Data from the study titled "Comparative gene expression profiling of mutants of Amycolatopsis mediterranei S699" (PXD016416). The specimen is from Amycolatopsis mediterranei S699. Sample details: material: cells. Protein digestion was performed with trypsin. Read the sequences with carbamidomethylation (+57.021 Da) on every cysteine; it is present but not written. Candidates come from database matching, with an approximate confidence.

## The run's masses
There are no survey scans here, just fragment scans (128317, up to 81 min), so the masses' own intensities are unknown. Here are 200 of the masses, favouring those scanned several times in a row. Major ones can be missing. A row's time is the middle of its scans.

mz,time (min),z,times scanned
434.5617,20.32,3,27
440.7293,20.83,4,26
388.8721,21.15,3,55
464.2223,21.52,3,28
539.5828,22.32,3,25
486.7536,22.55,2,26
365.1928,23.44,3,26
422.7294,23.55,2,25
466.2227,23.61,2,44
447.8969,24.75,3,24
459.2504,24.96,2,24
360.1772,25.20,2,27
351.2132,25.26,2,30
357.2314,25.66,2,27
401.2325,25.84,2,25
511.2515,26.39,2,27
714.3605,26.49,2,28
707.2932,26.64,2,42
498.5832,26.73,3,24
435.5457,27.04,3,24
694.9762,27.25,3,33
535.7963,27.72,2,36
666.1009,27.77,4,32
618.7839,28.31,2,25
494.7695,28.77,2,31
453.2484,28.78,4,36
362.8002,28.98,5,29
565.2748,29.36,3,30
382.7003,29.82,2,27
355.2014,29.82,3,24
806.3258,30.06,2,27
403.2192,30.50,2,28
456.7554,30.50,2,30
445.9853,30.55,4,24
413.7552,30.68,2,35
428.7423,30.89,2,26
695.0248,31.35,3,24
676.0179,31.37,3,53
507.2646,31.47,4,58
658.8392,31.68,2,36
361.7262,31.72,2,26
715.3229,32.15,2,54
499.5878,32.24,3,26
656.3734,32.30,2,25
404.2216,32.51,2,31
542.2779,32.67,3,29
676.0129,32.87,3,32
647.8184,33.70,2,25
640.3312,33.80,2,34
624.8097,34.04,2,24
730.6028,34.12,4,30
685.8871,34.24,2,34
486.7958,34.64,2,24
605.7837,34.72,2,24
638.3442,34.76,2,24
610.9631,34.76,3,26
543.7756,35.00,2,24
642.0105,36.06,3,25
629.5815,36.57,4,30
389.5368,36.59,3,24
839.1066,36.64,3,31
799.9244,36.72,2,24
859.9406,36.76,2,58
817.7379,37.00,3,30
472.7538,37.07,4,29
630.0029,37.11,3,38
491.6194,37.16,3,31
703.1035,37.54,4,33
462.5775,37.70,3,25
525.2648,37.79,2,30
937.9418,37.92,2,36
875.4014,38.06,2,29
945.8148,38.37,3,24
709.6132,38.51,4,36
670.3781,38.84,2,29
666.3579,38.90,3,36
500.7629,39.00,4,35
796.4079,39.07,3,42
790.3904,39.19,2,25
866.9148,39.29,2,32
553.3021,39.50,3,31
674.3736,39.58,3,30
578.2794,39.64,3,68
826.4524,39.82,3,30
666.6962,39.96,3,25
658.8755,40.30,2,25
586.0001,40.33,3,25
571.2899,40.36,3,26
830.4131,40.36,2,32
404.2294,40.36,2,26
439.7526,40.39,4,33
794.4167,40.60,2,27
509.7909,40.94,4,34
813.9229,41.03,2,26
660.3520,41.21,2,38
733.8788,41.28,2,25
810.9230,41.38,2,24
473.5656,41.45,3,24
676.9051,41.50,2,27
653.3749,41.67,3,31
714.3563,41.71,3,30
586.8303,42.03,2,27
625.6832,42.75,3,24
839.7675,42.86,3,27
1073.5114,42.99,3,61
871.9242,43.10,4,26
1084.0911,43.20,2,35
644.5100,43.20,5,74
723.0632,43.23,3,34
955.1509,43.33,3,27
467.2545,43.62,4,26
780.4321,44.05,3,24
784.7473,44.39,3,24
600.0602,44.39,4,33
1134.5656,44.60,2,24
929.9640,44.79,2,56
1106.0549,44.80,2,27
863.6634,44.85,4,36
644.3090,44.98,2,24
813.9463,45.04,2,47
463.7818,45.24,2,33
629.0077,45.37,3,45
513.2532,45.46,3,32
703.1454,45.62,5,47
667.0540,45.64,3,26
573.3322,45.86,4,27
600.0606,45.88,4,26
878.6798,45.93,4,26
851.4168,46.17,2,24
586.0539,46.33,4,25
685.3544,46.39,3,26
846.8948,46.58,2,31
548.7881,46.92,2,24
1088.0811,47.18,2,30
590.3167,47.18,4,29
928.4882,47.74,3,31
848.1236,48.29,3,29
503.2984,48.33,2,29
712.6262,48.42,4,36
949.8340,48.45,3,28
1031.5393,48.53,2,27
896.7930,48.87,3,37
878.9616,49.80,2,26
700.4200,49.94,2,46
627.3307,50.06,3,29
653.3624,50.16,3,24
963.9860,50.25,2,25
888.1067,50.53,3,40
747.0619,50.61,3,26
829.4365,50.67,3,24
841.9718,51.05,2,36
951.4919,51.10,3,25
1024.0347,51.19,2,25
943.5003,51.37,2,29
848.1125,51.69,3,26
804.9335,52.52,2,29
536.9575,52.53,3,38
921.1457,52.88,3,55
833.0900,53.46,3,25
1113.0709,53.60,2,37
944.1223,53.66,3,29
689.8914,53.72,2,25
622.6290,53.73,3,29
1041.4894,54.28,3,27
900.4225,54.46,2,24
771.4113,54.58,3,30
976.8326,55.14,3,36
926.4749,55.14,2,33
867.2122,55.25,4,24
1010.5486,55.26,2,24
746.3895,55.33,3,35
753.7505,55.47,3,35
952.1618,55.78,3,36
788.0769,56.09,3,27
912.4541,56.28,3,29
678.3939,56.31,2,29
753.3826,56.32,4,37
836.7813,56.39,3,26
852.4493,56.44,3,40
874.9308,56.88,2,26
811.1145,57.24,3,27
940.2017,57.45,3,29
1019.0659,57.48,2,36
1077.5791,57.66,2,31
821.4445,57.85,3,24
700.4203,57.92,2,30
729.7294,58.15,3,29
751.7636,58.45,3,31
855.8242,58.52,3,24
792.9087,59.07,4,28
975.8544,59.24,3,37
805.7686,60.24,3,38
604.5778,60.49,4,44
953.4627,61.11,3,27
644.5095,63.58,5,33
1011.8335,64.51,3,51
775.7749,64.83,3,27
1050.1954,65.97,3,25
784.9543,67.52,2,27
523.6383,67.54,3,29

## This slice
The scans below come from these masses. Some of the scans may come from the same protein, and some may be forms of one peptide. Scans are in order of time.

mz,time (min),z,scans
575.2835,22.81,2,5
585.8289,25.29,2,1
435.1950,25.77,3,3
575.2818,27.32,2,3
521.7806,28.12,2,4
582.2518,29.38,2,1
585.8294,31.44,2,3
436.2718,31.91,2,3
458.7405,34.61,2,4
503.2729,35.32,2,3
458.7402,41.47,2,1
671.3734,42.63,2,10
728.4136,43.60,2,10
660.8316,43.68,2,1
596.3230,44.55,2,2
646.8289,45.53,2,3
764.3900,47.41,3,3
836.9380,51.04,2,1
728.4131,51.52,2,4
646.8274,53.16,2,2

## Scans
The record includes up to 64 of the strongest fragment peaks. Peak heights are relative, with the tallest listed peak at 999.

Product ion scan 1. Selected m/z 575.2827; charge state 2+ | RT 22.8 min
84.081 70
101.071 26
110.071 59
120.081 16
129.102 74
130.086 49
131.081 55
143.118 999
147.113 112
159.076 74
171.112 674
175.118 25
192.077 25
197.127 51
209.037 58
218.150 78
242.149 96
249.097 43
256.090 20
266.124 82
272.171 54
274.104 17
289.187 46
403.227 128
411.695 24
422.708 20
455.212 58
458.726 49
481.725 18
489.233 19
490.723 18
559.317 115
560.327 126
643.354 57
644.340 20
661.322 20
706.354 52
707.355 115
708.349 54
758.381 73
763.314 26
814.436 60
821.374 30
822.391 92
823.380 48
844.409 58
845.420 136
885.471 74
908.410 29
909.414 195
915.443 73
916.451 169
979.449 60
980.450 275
Top hit: AVASDM(ox)GVNAAK
Certainty: very strong
Source protein: Phosphomethylpyrimidine kinase (RAM_44000, A0A9R0P6R9)
Peak assignments: 143.118 is a2, 171.112 is b2, 403.227 is y4, 559.317 is y6, 147.113 is y1, 242.149 is b3, 218.150 is y2, 159.076 is AS internal, 129.102 is y1-H2O, 84.081 is imm. K-NH3, 979.449 is y10, 844.409 is y9-CH4SO, 131.081 is AS-CO internal, 706.354 is y7, 130.086 is y1-NH3, 289.187 is y3, 821.374 is y8, 908.410 is y9, 256.090 is ASD-H2O internal, 274.104 is ASD internal

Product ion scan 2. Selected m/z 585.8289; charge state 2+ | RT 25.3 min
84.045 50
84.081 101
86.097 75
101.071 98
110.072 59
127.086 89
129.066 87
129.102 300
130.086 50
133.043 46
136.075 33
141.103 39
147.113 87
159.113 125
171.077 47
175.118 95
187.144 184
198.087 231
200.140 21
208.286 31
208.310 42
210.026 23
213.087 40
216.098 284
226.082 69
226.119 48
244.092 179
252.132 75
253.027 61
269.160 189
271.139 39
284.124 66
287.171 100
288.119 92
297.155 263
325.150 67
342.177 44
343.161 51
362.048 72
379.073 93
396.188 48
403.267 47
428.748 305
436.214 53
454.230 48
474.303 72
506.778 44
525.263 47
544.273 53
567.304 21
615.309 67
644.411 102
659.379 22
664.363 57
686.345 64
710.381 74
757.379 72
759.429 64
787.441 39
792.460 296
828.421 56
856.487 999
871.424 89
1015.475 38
Top hit: GASVPDAVAAGKK
Certainty: very strong
Source protein: Phosphomethylpyrimidine kinase (RAM_44000, A0A9R0P6R9)
Peak assignments: 856.487 is y9, 428.748 is y9++, 129.102 is y1-H2O, 216.098 is b3, 297.155 is b4-H2O, 198.087 is b3-H2O, 644.411 is y7, 84.081 is imm. K-NH3, 101.071 is a2, 129.066 is b2, 147.113 is y1, 474.303 is y5, 284.124 is PDA internal, 759.429 is y8, 130.086 is y1-NH3, 454.230 is PDAVA internal, 403.267 is y4, 525.263 is PDAVAA internal, 213.087 is PD internal

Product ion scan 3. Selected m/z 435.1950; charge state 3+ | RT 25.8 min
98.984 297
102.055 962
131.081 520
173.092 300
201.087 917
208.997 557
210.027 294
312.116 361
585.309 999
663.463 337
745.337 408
Top hit: GTEAEACTTAHR
Certainty: weak
Source protein: Uncharacterized protein (RAM_40150, A0A9R0P535), if the peptide is right
Peak assignments: 585.309 is y5, 102.055 is imm. E, 131.081 is a2, 745.337 is y6

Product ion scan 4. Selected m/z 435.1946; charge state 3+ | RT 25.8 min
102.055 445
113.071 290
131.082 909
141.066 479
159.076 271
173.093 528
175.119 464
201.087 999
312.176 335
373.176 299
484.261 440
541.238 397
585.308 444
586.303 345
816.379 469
Top hit: GTEAEACTTAHR
Certainty: very strong
Source protein: Uncharacterized protein (RAM_40150, A0A9R0P535)
Peak assignments: 201.087 is EA internal, 131.082 is a2, 173.093 is TA internal, 141.066 is b2-H2O, 816.379 is y7, 175.119 is y1, 102.055 is imm. E, 585.308 is y5, 484.261 is y4, 312.176 is y2, 373.176 is y6++, 159.076 is b2

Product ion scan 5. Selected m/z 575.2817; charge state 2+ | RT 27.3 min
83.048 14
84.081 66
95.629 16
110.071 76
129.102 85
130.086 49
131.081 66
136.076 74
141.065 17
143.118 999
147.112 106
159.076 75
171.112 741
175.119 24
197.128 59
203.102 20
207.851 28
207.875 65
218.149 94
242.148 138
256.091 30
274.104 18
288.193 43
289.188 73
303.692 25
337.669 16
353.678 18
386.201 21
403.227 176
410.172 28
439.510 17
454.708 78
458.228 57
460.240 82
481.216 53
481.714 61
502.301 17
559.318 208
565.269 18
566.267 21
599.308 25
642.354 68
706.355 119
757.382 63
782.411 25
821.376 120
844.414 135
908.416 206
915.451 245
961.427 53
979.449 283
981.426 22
Same precursor as scan 1, but 4 min later. Shared peaks include scan 1's y2, y3, y4, y6, y7, y8, y9 and y10.
Top hit: AVASDM(ox)GVNAAK
Certainty: very strong
Source protein: Phosphomethylpyrimidine kinase (RAM_44000, A0A9R0P6R9)
Peak assignments: 143.118 is a2, 171.112 is b2, 979.449 is y10, 915.451 is y10-CH4SO, 559.318 is y6, 908.416 is y9, 403.227 is y4, 242.148 is b3, 844.414 is y9-CH4SO, 821.376 is y8, 706.355 is y7, 147.112 is y1, 218.149 is y2, 129.102 is y1-H2O, 454.708 is y9++, 159.076 is AS internal, 289.188 is y3, 642.354 is y7-CH4SO, 84.081 is imm. K-NH3, 131.081 is AS-CO internal, 757.382 is y8-CH4SO, 481.714 is y10-NH3++, 481.216 is y10-H2O++, 961.427 is y10-H2O, 130.086 is y1-NH3, 256.091 is ASD-H2O internal, 386.201 is y4-NH3, 566.267 is precursor-H2O++, 353.678 is y7++, 274.104 is ASD internal, 502.301 is y5, 141.065 is AS-H2O internal

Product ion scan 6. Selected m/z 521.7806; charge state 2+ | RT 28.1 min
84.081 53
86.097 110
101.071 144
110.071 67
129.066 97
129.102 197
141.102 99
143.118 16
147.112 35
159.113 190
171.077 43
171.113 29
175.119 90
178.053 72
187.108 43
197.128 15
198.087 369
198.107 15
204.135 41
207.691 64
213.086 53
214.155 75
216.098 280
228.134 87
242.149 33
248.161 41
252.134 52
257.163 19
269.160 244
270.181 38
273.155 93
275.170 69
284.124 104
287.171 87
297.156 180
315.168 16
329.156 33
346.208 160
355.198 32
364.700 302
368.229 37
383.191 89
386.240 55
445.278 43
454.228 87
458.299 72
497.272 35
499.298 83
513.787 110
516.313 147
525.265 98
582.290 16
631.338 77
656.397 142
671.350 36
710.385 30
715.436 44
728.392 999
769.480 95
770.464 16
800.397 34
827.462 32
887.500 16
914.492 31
Relative to scan 2, this peptide measures about 128.10 Da lighter. The peaks in common include scan 2's b2, b3 and y1. Moved by the same mass: that scan's y4 to 275.170 (y3 here), y5 to 346.208 (y4 here), y7 to 516.313 (y6 here), y8 to 631.338 (y7 here), y9 to 728.392 (y8 here).
Top hit: GASVPDAVAAGK
Certainty: very strong
Source protein: Phosphomethylpyrimidine kinase (RAM_44000, A0A9R0P6R9)
Peak assignments: 728.392 is y8, 198.087 is b3-H2O, 364.700 is y8++, 216.098 is b3, 129.102 is y1-H2O, 297.156 is b4-H2O, 346.208 is y4, 516.313 is y6, 101.071 is a2, 284.124 is PDA internal, 525.265 is PDAVAA internal, 129.066 is b2, 383.191 is VPDA internal, 287.171 is a4, 454.228 is PDAVA internal, 631.338 is y7, 275.170 is y3, 84.081 is imm. K-NH3, 213.086 is PD internal, 187.108 is y2-NH3, 445.278 is y5, 204.135 is y2, 147.112 is y1, 242.149 is AVA internal, 827.462 is y9, 355.198 is ASVP internal, 914.492 is y10, 710.385 is y8-H2O, 171.113 is AV internal, 257.163 is y3-H2O, 315.168 is b4, 143.118 is AV-CO internal, 197.128 is VP internal

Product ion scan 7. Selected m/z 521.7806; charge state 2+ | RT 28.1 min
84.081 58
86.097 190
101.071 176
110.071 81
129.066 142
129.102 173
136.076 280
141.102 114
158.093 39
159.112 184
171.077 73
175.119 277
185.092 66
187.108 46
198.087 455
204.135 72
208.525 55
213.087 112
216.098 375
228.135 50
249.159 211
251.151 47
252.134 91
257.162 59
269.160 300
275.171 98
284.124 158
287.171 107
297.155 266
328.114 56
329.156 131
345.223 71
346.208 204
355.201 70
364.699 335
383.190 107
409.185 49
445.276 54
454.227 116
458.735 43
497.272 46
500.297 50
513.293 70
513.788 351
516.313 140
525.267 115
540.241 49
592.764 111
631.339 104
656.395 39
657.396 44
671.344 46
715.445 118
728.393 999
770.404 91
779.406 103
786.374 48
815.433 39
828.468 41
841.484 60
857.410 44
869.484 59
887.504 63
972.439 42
Same precursor as scan 6 and at about the same time. The peaks in common include that scan's y2, y3, y4, y5, y6, y7, y8 and y8++.
Top hit: GASVPDAVAAGK
Certainty: very strong
Source protein: Phosphomethylpyrimidine kinase (RAM_44000, A0A9R0P6R9)
Peak assignments: 728.393 is y8, 198.087 is b3-H2O, 216.098 is b3, 364.699 is y8++, 297.155 is b4-H2O, 346.208 is y4, 101.071 is a2, 129.102 is y1-H2O, 284.124 is PDA internal, 129.066 is b2, 516.313 is y6, 454.227 is PDAVA internal, 525.267 is PDAVAA internal, 213.087 is PD internal, 383.190 is VPDA internal, 631.339 is y7, 275.171 is y3, 204.135 is y2, 185.092 is PD-CO internal, 257.162 is y3-H2O, 84.081 is imm. K-NH3, 445.276 is y5, 187.108 is y2-NH3
Another precursor seems to contribute: RGDAITGVVR/2 at m/z 522.30, with 175.119 is y1, 329.156 is b3, 671.344 is b7, 715.445 is y7, 869.484 is b9

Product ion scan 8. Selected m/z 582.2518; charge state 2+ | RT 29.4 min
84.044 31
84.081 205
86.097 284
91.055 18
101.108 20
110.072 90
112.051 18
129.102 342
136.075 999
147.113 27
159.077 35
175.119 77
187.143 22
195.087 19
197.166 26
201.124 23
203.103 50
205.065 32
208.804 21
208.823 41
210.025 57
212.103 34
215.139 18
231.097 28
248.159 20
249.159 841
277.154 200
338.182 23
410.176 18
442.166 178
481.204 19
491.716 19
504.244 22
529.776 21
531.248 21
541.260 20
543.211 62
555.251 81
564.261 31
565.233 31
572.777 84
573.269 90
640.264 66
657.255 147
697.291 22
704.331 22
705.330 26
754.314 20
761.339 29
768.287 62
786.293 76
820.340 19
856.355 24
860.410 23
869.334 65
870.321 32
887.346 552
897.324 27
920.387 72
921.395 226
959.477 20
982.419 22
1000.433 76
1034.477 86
Top hit: YLTENTHGGGD
Certainty: very strong
Source protein: Phosphomethylpyrimidine kinase (RAM_44000, A0A9R0P6R9)
Peak assignments: 136.075 is imm. Y, 249.159 is a2, 887.346 is y9, 86.097 is imm. L/I, 277.154 is b2, 442.166 is y5, 657.255 is y7, 110.072 is imm. H, 786.293 is y8, 1000.433 is y10, 869.334 is y9-H2O, 768.287 is y8-H2O, 543.211 is y6, 203.103 is TE-CO internal, 870.321 is y9-NH3, 84.044 is imm. E-H2O, 231.097 is TE internal, 704.331 is b6-H2O, 982.419 is y10-H2O, 187.143 is LT-CO internal, 195.087 is HG internal, 491.716 is y10-H2O++, 410.176 is NTHG internal, 215.139 is LT internal

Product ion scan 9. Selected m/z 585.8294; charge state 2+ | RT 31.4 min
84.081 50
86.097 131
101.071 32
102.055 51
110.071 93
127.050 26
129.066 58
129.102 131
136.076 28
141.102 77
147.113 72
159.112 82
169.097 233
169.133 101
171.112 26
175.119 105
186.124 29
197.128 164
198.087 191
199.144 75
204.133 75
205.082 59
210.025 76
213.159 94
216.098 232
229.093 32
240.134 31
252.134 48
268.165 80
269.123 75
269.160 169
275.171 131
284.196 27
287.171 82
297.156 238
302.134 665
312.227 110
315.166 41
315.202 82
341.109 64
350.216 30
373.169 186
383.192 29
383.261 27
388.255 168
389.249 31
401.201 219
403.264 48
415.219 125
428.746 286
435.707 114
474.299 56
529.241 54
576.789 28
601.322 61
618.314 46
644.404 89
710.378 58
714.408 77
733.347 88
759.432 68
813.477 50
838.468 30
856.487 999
Same precursor as scan 2, but 6 min later. The peaks in common include scan 2's b3, y1, y4, y5, y7, y8, y9 and y9++.
Top hit: GASVPDAVAAGKK
Certainty: very strong
Source protein: Phosphomethylpyrimidine kinase (RAM_44000, A0A9R0P6R9)
Peak assignments: 856.487 is y9, 428.746 is y9++, 297.156 is b4-H2O, 216.098 is b3, 198.087 is b3-H2O, 129.102 is y1-H2O, 644.404 is y7, 287.171 is a4, 315.202 is y3-NH3, 147.113 is y1, 759.432 is y8, 129.066 is b2, 474.299 is y5, 84.081 is imm. K-NH3, 403.264 is y4, 315.166 is b4, 101.071 is a2, 838.468 is y9-H2O, 383.192 is VPDA internal

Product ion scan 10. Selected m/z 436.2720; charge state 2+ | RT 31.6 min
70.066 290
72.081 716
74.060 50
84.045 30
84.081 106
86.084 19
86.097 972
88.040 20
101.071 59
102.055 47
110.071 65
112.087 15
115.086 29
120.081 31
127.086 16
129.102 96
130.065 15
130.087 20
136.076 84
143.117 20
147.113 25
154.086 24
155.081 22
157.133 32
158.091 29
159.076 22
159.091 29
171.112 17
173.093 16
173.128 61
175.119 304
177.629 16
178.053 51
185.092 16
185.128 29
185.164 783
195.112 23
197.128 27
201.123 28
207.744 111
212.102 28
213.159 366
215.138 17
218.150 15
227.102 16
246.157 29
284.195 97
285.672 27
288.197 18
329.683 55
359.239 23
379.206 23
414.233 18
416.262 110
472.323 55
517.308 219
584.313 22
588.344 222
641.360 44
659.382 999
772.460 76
Top hit: VLAATGLAR
Certainty: very strong
Source protein: Thiamine-monophosphate kinase (thiL, A0A9R0P303)
Peak assignments: 659.382 is y7, 86.097 is imm. L/I, 185.164 is a2, 72.081 is imm. V, 213.159 is b2, 175.119 is y1, 588.344 is y6, 517.308 is y5, 416.262 is y4, 284.195 is b3, 772.460 is y8, 74.060 is imm. T, 157.133 is LA-CO internal, 185.128 is LA internal, 158.091 is y1-NH3, 246.157 is y2, 285.672 is y6-H2O++, 359.239 is y3, 159.076 is TG internal, 155.081 is AT-H2O internal, 143.117 is GL-CO internal, 171.112 is GL internal, 173.093 is AT internal, 112.087 is imm. R-NH3

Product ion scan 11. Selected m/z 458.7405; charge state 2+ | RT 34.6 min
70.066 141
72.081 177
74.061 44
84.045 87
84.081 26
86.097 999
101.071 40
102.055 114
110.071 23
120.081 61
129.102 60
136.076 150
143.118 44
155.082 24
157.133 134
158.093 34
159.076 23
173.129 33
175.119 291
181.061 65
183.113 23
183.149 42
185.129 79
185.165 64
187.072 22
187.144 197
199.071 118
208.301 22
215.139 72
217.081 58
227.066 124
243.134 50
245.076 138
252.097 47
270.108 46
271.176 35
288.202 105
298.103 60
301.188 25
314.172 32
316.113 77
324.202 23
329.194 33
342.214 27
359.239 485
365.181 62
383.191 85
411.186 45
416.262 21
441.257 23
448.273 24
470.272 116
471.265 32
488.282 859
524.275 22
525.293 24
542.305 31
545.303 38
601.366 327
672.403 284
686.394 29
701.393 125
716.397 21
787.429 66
Top hit: EDALEAIR
Certainty: very strong
Source protein: Phosphomethylpyrimidine kinase (RAM_44000, A0A9R0P6R9)
Peak assignments: 86.097 is imm. L/I, 488.282 is y4, 359.239 is y3, 601.366 is y5, 175.119 is y1, 672.403 is y6, 245.076 is b2, 157.133 is AL-CO internal, 227.066 is b2-H2O, 470.272 is y4-H2O, 102.055 is a1, 288.202 is y2, 84.045 is imm. E-H2O, 185.129 is AL internal, 316.113 is b3, 215.139 is LE-CO internal, 787.429 is y7, 298.103 is b3-H2O, 217.081 is a2, 243.134 is LE internal, 411.186 is b4-H2O, 271.176 is y2-NH3, 158.093 is y1-NH3, 314.172 is ALE internal, 342.214 is y3-NH3, 301.188 is y5++, 159.076 is DA-CO internal, 187.072 is DA internal

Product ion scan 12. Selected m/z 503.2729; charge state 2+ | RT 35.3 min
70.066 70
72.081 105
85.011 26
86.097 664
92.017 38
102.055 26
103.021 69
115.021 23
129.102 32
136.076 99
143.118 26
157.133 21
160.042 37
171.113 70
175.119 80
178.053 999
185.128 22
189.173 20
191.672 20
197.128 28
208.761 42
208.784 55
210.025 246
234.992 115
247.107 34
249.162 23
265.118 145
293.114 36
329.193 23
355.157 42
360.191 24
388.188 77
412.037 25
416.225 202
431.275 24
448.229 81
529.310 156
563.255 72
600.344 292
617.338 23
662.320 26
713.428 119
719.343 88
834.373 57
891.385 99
Top hit: EYIALSGPR
Certainty: very strong
Source protein: Phosphomethylpyrimidine kinase (RAM_44000, A0A9R0P6R9)
Peak assignments: 86.097 is imm. L/I, 600.344 is y6, 416.225 is y4, 529.310 is y5, 265.118 is a2, 713.428 is y7, 136.076 is imm. Y, 175.119 is y1, 388.188 is b3-H2O, 70.066 is imm. P, 293.114 is b2, 102.055 is a1, 329.193 is y3, 185.128 is IA internal, 157.133 is IA-CO internal
Another precursor seems to contribute: LGDGVDWSR/2 at m/z 502.74, with 171.113 is b2, 448.229 is y3, 563.255 is y4, 719.343 is y6, 834.373 is y7

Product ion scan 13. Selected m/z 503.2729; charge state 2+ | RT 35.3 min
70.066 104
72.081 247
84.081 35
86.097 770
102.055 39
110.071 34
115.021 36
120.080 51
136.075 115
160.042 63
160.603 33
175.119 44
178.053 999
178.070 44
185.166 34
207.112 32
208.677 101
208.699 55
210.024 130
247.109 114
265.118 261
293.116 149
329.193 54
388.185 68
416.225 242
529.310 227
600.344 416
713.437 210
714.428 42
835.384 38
The same precursor as scan 12 and at about the same time. Shared peaks include scan 12's b2, y1, y3, y4, y5, y6 and y7.
Top hit: EYIALSGPR
Certainty: very strong
Source protein: Phosphomethylpyrimidine kinase (RAM_44000, A0A9R0P6R9)
Peak assignments: 86.097 is imm. L/I, 600.344 is y6, 265.118 is a2, 416.225 is y4, 529.310 is y5, 713.437 is y7, 293.116 is b2, 136.075 is imm. Y, 70.066 is imm. P, 388.185 is b3-H2O, 329.193 is y3, 175.119 is y1, 102.055 is a1

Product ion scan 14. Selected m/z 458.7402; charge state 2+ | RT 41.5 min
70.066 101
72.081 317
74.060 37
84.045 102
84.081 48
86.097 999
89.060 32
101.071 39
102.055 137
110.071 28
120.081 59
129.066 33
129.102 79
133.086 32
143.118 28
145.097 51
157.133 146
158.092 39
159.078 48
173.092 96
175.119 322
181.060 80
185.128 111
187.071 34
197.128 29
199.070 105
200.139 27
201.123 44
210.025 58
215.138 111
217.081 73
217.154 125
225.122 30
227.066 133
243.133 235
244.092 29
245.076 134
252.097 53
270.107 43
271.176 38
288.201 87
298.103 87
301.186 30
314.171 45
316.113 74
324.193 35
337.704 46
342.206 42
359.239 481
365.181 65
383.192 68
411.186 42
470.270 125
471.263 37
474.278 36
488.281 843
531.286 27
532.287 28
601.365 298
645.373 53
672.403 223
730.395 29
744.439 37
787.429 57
The same precursor as scan 11, but 7 min later. Shared peaks include scan 11's y1, y2, y3, y4, y5, y5++, y6 and y7.
Top hit: EDALEAIR
Certainty: very strong
Source protein: Phosphomethylpyrimidine kinase (RAM_44000, A0A9R0P6R9)
Peak assignments: 86.097 is imm. L/I, 488.281 is y4, 359.239 is y3, 175.119 is y1, 601.365 is y5, 243.133 is LE internal, 672.403 is y6, 157.133 is AL-CO internal, 102.055 is a1, 245.076 is b2, 227.066 is b2-H2O, 470.270 is y4-H2O, 215.138 is LE-CO internal, 185.128 is AL internal, 84.045 is imm. E-H2O, 288.201 is y2, 298.103 is b3-H2O, 316.113 is b3, 217.081 is a2, 787.429 is y7, 159.078 is DA-CO internal, 314.171 is ALE internal, 411.186 is b4-H2O, 158.092 is y1-NH3, 271.176 is y2-NH3, 187.071 is DA internal, 301.186 is y5++, 225.122 is LE-H2O internal

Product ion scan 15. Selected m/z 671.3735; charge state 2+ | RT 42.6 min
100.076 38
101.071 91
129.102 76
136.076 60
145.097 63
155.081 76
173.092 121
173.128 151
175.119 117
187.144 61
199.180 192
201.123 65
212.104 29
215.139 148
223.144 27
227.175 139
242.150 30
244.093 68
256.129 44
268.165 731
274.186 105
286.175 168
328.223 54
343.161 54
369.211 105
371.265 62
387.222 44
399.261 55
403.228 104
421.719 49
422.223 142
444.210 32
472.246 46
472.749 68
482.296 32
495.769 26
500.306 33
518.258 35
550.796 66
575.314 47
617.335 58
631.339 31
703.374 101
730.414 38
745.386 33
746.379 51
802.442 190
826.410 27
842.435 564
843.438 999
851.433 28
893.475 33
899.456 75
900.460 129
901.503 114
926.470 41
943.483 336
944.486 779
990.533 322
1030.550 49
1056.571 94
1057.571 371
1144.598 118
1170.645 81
Top hit: ATLITPNLDEVR
Certainty: very strong
Source protein: Phosphomethylpyrimidine kinase (RAM_44000, A0A9R0P6R9)
Peak assignments: 268.165 is b3-H2O, 842.435 is y7, 943.483 is y8, 286.175 is b3, 173.092 is b2, 175.119 is y1, 274.186 is y2, 403.228 is y3, 1056.571 is y9, 155.081 is b2-H2O, 145.097 is a2, 371.265 is a4, 399.261 is b4, 343.161 is NLD internal, 328.223 is TLI internal, 421.719 is y7++, 472.246 is y8++, 518.258 is y4, 500.306 is b5, 745.386 is y6, 482.296 is b5-H2O, 631.339 is y5

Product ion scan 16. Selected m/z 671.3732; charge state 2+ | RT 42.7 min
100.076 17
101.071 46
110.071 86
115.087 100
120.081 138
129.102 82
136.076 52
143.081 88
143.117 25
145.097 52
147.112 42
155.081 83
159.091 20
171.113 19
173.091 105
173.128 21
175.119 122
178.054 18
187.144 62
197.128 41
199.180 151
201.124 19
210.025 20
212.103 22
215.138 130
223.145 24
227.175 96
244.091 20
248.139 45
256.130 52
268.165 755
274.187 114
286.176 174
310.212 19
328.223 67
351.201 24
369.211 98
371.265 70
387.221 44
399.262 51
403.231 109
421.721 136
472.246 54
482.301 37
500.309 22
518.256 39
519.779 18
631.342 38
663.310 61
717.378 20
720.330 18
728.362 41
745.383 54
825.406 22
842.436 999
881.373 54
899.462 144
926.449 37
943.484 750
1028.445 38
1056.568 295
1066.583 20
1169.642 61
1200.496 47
The same precursor as scan 15 and at about the same time. The peaks in common include that scan's y4, y5, y6, y7, y7++, y8, y8++ and y9.
Top hit: ATLITPNLDEVR
Certainty: very strong
Source protein: Phosphomethylpyrimidine kinase (RAM_44000, A0A9R0P6R9)
Peak assignments: 842.436 is y7, 268.165 is b3-H2O, 943.484 is y8, 1056.568 is y9, 286.176 is b3, 199.180 is LI-CO internal, 421.721 is y7++, 215.138 is TL internal, 175.119 is y1, 274.187 is y2, 403.231 is y3, 173.091 is b2, 227.175 is LI internal, 155.081 is b2-H2O, 371.265 is a4, 328.223 is TLI internal, 187.144 is TL-CO internal, 1169.642 is y10, 472.246 is y8++, 745.383 is y6, 145.097 is a2, 399.262 is b4, 197.128 is TL-H2O internal, 728.362 is y6-NH3, 518.256 is y4, 631.342 is y5, 482.301 is b5-H2O, 926.449 is y8-NH3, 500.309 is b5, 825.406 is y7-NH3, 212.103 is PN internal, 310.212 is TLI-H2O internal, 519.779 is y9-H2O++

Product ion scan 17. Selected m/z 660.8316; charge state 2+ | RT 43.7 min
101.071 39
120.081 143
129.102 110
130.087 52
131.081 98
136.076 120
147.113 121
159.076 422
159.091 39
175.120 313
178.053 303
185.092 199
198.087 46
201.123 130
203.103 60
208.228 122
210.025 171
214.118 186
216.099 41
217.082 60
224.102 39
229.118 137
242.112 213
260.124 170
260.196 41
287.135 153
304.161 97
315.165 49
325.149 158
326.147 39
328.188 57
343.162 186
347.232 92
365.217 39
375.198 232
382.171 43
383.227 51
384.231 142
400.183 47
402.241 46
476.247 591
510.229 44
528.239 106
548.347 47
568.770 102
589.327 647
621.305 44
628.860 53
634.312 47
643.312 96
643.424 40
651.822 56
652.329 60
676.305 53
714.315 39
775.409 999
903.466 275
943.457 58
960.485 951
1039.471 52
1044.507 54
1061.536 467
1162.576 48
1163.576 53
Top hit: TGTTGQWLTAER
Certainty: very strong
Source protein: Uncharacterized protein (RAM_40150, A0A9R0P535)
Peak assignments: 775.409 is y6, 960.485 is y8, 589.327 is y5, 476.247 is y4, 1061.536 is y9, 159.076 is b2, 175.120 is y1, 903.466 is y7, 375.198 is y3, 242.112 is b3-H2O, 185.092 is TT-H2O internal, 343.162 is b4-H2O, 260.124 is b3, 287.135 is y2-NH3, 528.239 is b6-H2O, 131.081 is a2, 304.161 is y2, 203.103 is TT internal, 652.329 is precursor-H2O++ M+1, 943.457 is y8-NH3, 651.822 is precursor-H2O++, 1044.507 is y9-NH3, 1163.576 is y10 M+1, 1162.576 is y10, 400.183 is b5-H2O, 714.315 is b7-H2O, 101.071 is imm. Q, 159.091 is imm. W

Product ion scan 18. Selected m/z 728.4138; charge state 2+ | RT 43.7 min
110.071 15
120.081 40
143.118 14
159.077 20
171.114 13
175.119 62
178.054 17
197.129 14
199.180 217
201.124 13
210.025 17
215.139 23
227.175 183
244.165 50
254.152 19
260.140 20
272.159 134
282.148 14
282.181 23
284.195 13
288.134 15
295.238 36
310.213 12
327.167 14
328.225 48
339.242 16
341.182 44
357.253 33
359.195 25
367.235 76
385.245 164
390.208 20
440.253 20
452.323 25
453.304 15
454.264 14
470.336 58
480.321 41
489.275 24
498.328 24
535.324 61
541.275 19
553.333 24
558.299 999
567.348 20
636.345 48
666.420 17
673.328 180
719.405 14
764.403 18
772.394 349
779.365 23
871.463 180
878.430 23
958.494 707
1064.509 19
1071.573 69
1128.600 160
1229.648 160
Top hit: LLTGISVVDPASQR
Certainty: very strong
Source protein: Phosphomethylpyrimidine kinase (RAM_44000, A0A9R0P6R9)
Peak assignments: 558.299 is y5, 958.494 is y9, 772.394 is y7, 199.180 is a2, 227.175 is b2, 871.463 is y8, 673.328 is y6, 385.245 is b4, 1128.600 is y11, 1229.648 is y12, 272.159 is LTG internal, 367.235 is b4-H2O, 1071.573 is y10, 175.119 is y1, 470.336 is a5, 328.225 is b3, 480.321 is b5-H2O, 359.195 is TGIS internal, 498.328 is b5, 215.139 is LT internal, 159.077 is TG internal, 390.208 is y3, 567.348 is b6-H2O, 541.275 is y5-NH3, 254.152 is LTG-H2O internal, 666.420 is b7-H2O, 143.118 is GI-CO internal, 719.405 is precursor-H2O++, 197.129 is LT-H2O internal, 201.124 is IS internal, 171.114 is GI internal, 310.213 is b3-H2O

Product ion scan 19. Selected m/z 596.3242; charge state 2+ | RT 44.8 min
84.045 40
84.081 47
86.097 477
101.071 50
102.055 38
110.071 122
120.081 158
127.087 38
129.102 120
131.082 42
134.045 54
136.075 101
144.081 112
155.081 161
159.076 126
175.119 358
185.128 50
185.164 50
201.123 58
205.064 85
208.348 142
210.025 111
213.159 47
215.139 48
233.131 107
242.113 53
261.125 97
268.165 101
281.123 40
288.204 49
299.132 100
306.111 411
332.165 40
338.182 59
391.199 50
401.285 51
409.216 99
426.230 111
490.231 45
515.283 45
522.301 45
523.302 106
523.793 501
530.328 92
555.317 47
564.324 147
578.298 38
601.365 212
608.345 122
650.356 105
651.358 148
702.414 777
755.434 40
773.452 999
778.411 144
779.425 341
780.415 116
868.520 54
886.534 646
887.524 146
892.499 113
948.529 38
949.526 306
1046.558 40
Top hit: TGM(ox)LATAEIIR
Certainty: very strong
Source protein: Phosphomethylpyrimidine kinase (RAM_44000, A0A9R0P6R9)
Peak assignments: 773.452 is y7, 702.414 is y6, 886.534 is y8, 86.097 is imm. L/I, 306.111 is b3, 175.119 is y1, 601.365 is y5, 564.324 is precursor-CH4SO++, 159.076 is b2, 233.131 is M(ox)L-CO internal, 261.125 is M(ox)L internal, 530.328 is y4, 205.064 is GM(ox) internal, 868.520 is y8-H2O, 401.285 is y3, 185.128 is LA internal, 288.204 is y2, 490.231 is b5, 131.082 is a2, 84.045 is imm. E-H2O, 332.165 is M(ox)LA internal, 755.434 is y7-H2O, 102.055 is imm. E
Another precursor seems to contribute: SGPGLQQLAYR/2 at m/z 595.32, with 242.113 is b3, 299.132 is b4, 338.182 is y2, 409.216 is y3, 522.301 is y4, 650.356 is y5, 948.529 is y8

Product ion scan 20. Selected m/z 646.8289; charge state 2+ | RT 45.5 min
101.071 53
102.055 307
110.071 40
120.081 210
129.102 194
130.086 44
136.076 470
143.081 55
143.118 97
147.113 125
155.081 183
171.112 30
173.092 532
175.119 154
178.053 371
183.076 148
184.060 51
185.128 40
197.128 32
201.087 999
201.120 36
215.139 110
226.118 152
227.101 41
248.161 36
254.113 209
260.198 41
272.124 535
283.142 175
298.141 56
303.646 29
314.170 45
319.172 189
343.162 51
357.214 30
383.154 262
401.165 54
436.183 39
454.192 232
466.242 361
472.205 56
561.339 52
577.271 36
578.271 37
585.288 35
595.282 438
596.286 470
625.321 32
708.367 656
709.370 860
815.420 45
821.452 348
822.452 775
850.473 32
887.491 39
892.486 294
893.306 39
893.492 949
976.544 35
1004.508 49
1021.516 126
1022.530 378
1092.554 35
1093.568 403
Top hit: EAAEALLEFGSR
Certainty: very strong
Source protein: Phosphomethylpyrimidine kinase (RAM_44000, A0A9R0P6R9)
Peak assignments: 201.087 is b2, 708.367 is y6, 272.124 is b3, 173.092 is a2, 595.282 is y5, 466.242 is y4, 821.452 is y7, 102.055 is a1, 892.486 is y8, 383.154 is b4-H2O, 454.192 is b5-H2O, 120.081 is imm. F, 254.113 is b3-H2O, 319.172 is y3, 175.119 is y1, 183.076 is b2-H2O, 472.205 is b5, 143.081 is AA internal, 401.165 is b4, 343.162 is AAEA internal, 1004.508 is y9-NH3, 314.170 is EAL internal, 185.128 is AL internal, 577.271 is y5-H2O, 585.288 is b6, 1092.554 is y10

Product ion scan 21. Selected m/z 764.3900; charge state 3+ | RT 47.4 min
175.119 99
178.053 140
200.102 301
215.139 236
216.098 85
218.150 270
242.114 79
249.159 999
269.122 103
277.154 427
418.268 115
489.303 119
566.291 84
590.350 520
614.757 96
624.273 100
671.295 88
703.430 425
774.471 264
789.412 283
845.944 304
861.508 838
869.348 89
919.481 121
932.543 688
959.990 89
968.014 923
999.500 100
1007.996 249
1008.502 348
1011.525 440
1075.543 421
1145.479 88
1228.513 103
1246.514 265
Top hit: YLTENTHGGGDTLASAITASLAK
Certainty: very strong
Source protein: Phosphomethylpyrimidine kinase (RAM_44000, A0A9R0P6R9)
Peak assignments: 249.159 is a2, 861.508 is y9, 932.543 is y10, 590.350 is y6, 277.154 is b2, 703.430 is y7, 1008.502 is y21++ M+1, 218.150 is y2, 1246.514 is b12, 774.471 is y8, 1007.996 is y21++, 215.139 is LT internal, 489.303 is y5, 418.268 is y4, 1228.513 is b12-H2O, 999.500 is y21-NH3++, 614.757 is b12-H2O++, 1145.479 is b11, 671.295 is b13-H2O++, 216.098 is NT internal

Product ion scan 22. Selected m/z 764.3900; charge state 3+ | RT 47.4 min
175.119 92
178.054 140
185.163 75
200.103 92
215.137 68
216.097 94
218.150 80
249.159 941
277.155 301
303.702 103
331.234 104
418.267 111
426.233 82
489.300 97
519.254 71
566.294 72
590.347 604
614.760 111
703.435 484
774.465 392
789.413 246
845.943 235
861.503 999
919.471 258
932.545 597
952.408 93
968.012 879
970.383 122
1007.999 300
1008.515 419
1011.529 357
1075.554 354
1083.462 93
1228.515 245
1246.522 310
Same precursor as scan 21 and at about the same time. Shared peaks include scan 21's y4, y5, y6, y7, y8, y9, y10 and y21++.
Top hit: YLTENTHGGGDTLASAITASLAK
Certainty: very strong
Source protein: Phosphomethylpyrimidine kinase (RAM_44000, A0A9R0P6R9)
Peak assignments: 861.503 is y9, 249.159 is a2, 590.347 is y6, 932.545 is y10, 703.435 is y7, 774.465 is y8, 1246.522 is b12, 277.155 is b2, 1007.999 is y21++, 1228.515 is b12-H2O, 418.267 is y4, 614.760 is b12-H2O++, 331.234 is y3, 489.300 is y5, 216.097 is NT internal, 218.150 is y2, 215.137 is LT internal

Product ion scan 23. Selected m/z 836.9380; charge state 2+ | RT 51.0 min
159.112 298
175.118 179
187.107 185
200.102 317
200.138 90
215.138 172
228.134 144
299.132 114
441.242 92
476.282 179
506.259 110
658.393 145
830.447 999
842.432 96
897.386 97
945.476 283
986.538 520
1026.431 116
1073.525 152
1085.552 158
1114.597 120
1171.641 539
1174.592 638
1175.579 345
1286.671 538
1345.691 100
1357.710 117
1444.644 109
Top hit: SVAQLTQDPAWTVTR
Certainty: very strong
Source protein: Uncharacterized protein (RAM_40150, A0A9R0P535)
Peak assignments: 830.447 is y7, 1174.592 is y10, 200.102 is AQ internal, 159.112 is a2, 945.476 is y8, 187.107 is b2, 175.118 is y1, 476.282 is y4, 215.138 is LT internal, 1073.525 is y9

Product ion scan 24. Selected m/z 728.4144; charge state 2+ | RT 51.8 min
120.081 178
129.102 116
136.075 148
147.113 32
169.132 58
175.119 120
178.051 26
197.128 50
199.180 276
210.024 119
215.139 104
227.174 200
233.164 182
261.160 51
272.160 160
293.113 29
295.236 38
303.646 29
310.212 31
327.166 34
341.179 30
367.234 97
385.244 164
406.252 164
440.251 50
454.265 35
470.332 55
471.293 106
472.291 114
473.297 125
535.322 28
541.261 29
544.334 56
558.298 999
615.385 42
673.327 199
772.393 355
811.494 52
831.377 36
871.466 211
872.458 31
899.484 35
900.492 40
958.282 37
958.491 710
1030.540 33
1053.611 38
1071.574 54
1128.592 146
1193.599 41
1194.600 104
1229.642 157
Same precursor as scan 18, but 8 min later. The peaks in common include that scan's y5, y6, y7, y8, y9, y10, y11 and y12.
Top hit: LLTGISVVDPASQR
Certainty: very strong
Source protein: Phosphomethylpyrimidine kinase (RAM_44000, A0A9R0P6R9)
Peak assignments: 558.298 is y5, 958.491 is y9, 772.393 is y7, 199.180 is a2, 871.466 is y8, 227.174 is b2, 673.327 is y6, 385.244 is b4, 272.160 is LTG internal, 1229.642 is y12, 1128.592 is y11, 175.119 is y1, 215.139 is LT internal, 367.234 is b4-H2O, 1071.574 is y10, 197.128 is LT-H2O internal, 310.212 is b3-H2O

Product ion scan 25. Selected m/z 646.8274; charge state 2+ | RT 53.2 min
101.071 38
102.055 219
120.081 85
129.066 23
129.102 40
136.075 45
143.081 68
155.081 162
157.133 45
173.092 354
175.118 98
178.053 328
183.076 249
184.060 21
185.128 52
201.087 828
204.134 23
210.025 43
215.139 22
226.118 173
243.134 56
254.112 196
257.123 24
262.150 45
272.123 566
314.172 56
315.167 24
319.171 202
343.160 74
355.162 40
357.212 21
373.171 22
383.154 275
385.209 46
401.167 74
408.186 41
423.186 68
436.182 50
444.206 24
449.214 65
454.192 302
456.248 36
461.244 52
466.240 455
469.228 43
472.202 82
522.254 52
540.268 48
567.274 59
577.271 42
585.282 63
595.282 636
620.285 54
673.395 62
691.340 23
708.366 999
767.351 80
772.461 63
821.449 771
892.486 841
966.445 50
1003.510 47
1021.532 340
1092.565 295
Same precursor as scan 20, but 8 min later. Recurring here: scan 20's y1, y3, y4, y5, y6, y7, y8 and y10.
Top hit: EAAEALLEFGSR
Certainty: very strong
Source protein: Phosphomethylpyrimidine kinase (RAM_44000, A0A9R0P6R9)
Peak assignments: 708.366 is y6, 892.486 is y8, 201.087 is b2, 821.449 is y7, 595.282 is y5, 272.123 is b3, 466.240 is y4, 173.092 is a2, 1021.532 is y9, 454.192 is b5-H2O, 1092.565 is y10, 383.154 is b4-H2O, 183.076 is b2-H2O, 102.055 is a1, 319.171 is y3, 254.112 is b3-H2O, 175.118 is y1, 120.081 is imm. F, 472.202 is b5, 343.160 is AAEA internal, 401.167 is b4, 143.081 is AA internal, 449.214 is y4-NH3, 585.282 is b6, 567.274 is b6-H2O, 243.134 is LE internal, 314.172 is EAL internal, 185.128 is AL internal, 1003.510 is y9-H2O, 385.209 is AEAL internal, 262.150 is y2, 157.133 is AL-CO internal, 577.271 is y5-H2O, 444.206 is a5, 691.340 is y6-NH3, 215.139 is LE-CO internal, 373.171 is a4

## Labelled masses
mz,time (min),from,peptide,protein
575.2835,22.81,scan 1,AVASDM(ox)GVNAAK,Phosphomethylpyrimidine kinase (A0A9R0P6R9)
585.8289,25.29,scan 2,GASVPDAVAAGKK,Phosphomethylpyrimidine kinase (A0A9R0P6R9)
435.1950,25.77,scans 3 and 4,GTEAEACTTAHR,Uncharacterized protein (A0A9R0P535)
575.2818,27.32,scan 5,AVASDM(ox)GVNAAK,Phosphomethylpyrimidine kinase (A0A9R0P6R9)
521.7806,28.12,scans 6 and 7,GASVPDAVAAGK,Phosphomethylpyrimidine kinase (A0A9R0P6R9)
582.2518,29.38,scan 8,YLTENTHGGGD,Phosphomethylpyrimidine kinase (A0A9R0P6R9)
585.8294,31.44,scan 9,GASVPDAVAAGKK,Phosphomethylpyrimidine kinase (A0A9R0P6R9)
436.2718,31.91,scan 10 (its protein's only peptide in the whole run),VLAATGLAR,thiL (rests on one peptide)
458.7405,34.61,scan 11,EDALEAIR,Phosphomethylpyrimidine kinase (A0A9R0P6R9)
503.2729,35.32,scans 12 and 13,EYIALSGPR,Phosphomethylpyrimidine kinase (A0A9R0P6R9)
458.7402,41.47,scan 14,EDALEAIR,Phosphomethylpyrimidine kinase (A0A9R0P6R9)
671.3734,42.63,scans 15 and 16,ATLITPNLDEVR,Phosphomethylpyrimidine kinase (A0A9R0P6R9)
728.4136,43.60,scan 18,LLTGISVVDPASQR,Phosphomethylpyrimidine kinase (A0A9R0P6R9)
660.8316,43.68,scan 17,TGTTGQWLTAER,Uncharacterized protein (A0A9R0P535)
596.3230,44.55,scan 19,TGM(ox)LATAEIIR,Phosphomethylpyrimidine kinase (A0A9R0P6R9)
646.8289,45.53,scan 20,EAAEALLEFGSR,Phosphomethylpyrimidine kinase (A0A9R0P6R9)
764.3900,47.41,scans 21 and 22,YLTENTHGGGDTLASAITASLAK,Phosphomethylpyrimidine kinase (A0A9R0P6R9)
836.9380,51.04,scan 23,SVAQLTQDPAWTVTR,Uncharacterized protein (A0A9R0P535)
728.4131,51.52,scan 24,LLTGISVVDPASQR,Phosphomethylpyrimidine kinase (A0A9R0P6R9)
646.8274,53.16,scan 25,EAAEALLEFGSR,Phosphomethylpyrimidine kinase (A0A9R0P6R9)

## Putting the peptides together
- Scans 1, 2, 5, 6, 7, 8, 9, 11, 12, 13, 14, 15, 16, 18, 19, 20, 21, 22, 24 and 25: 11 peptides of Phosphomethylpyrimidine kinase (RAM_44000, A0A9R0P6R9). These scans cover residues 66-88, 119-126, 133-170 and 194-238 of its 265 residues.
- Scans 4, 17 and 23: 3 peptides of Uncharacterized protein (RAM_40150, A0A9R0P535). These scans cover residues 13-39 and 76-87 of its 97 residues. Scan 3 may belong here too.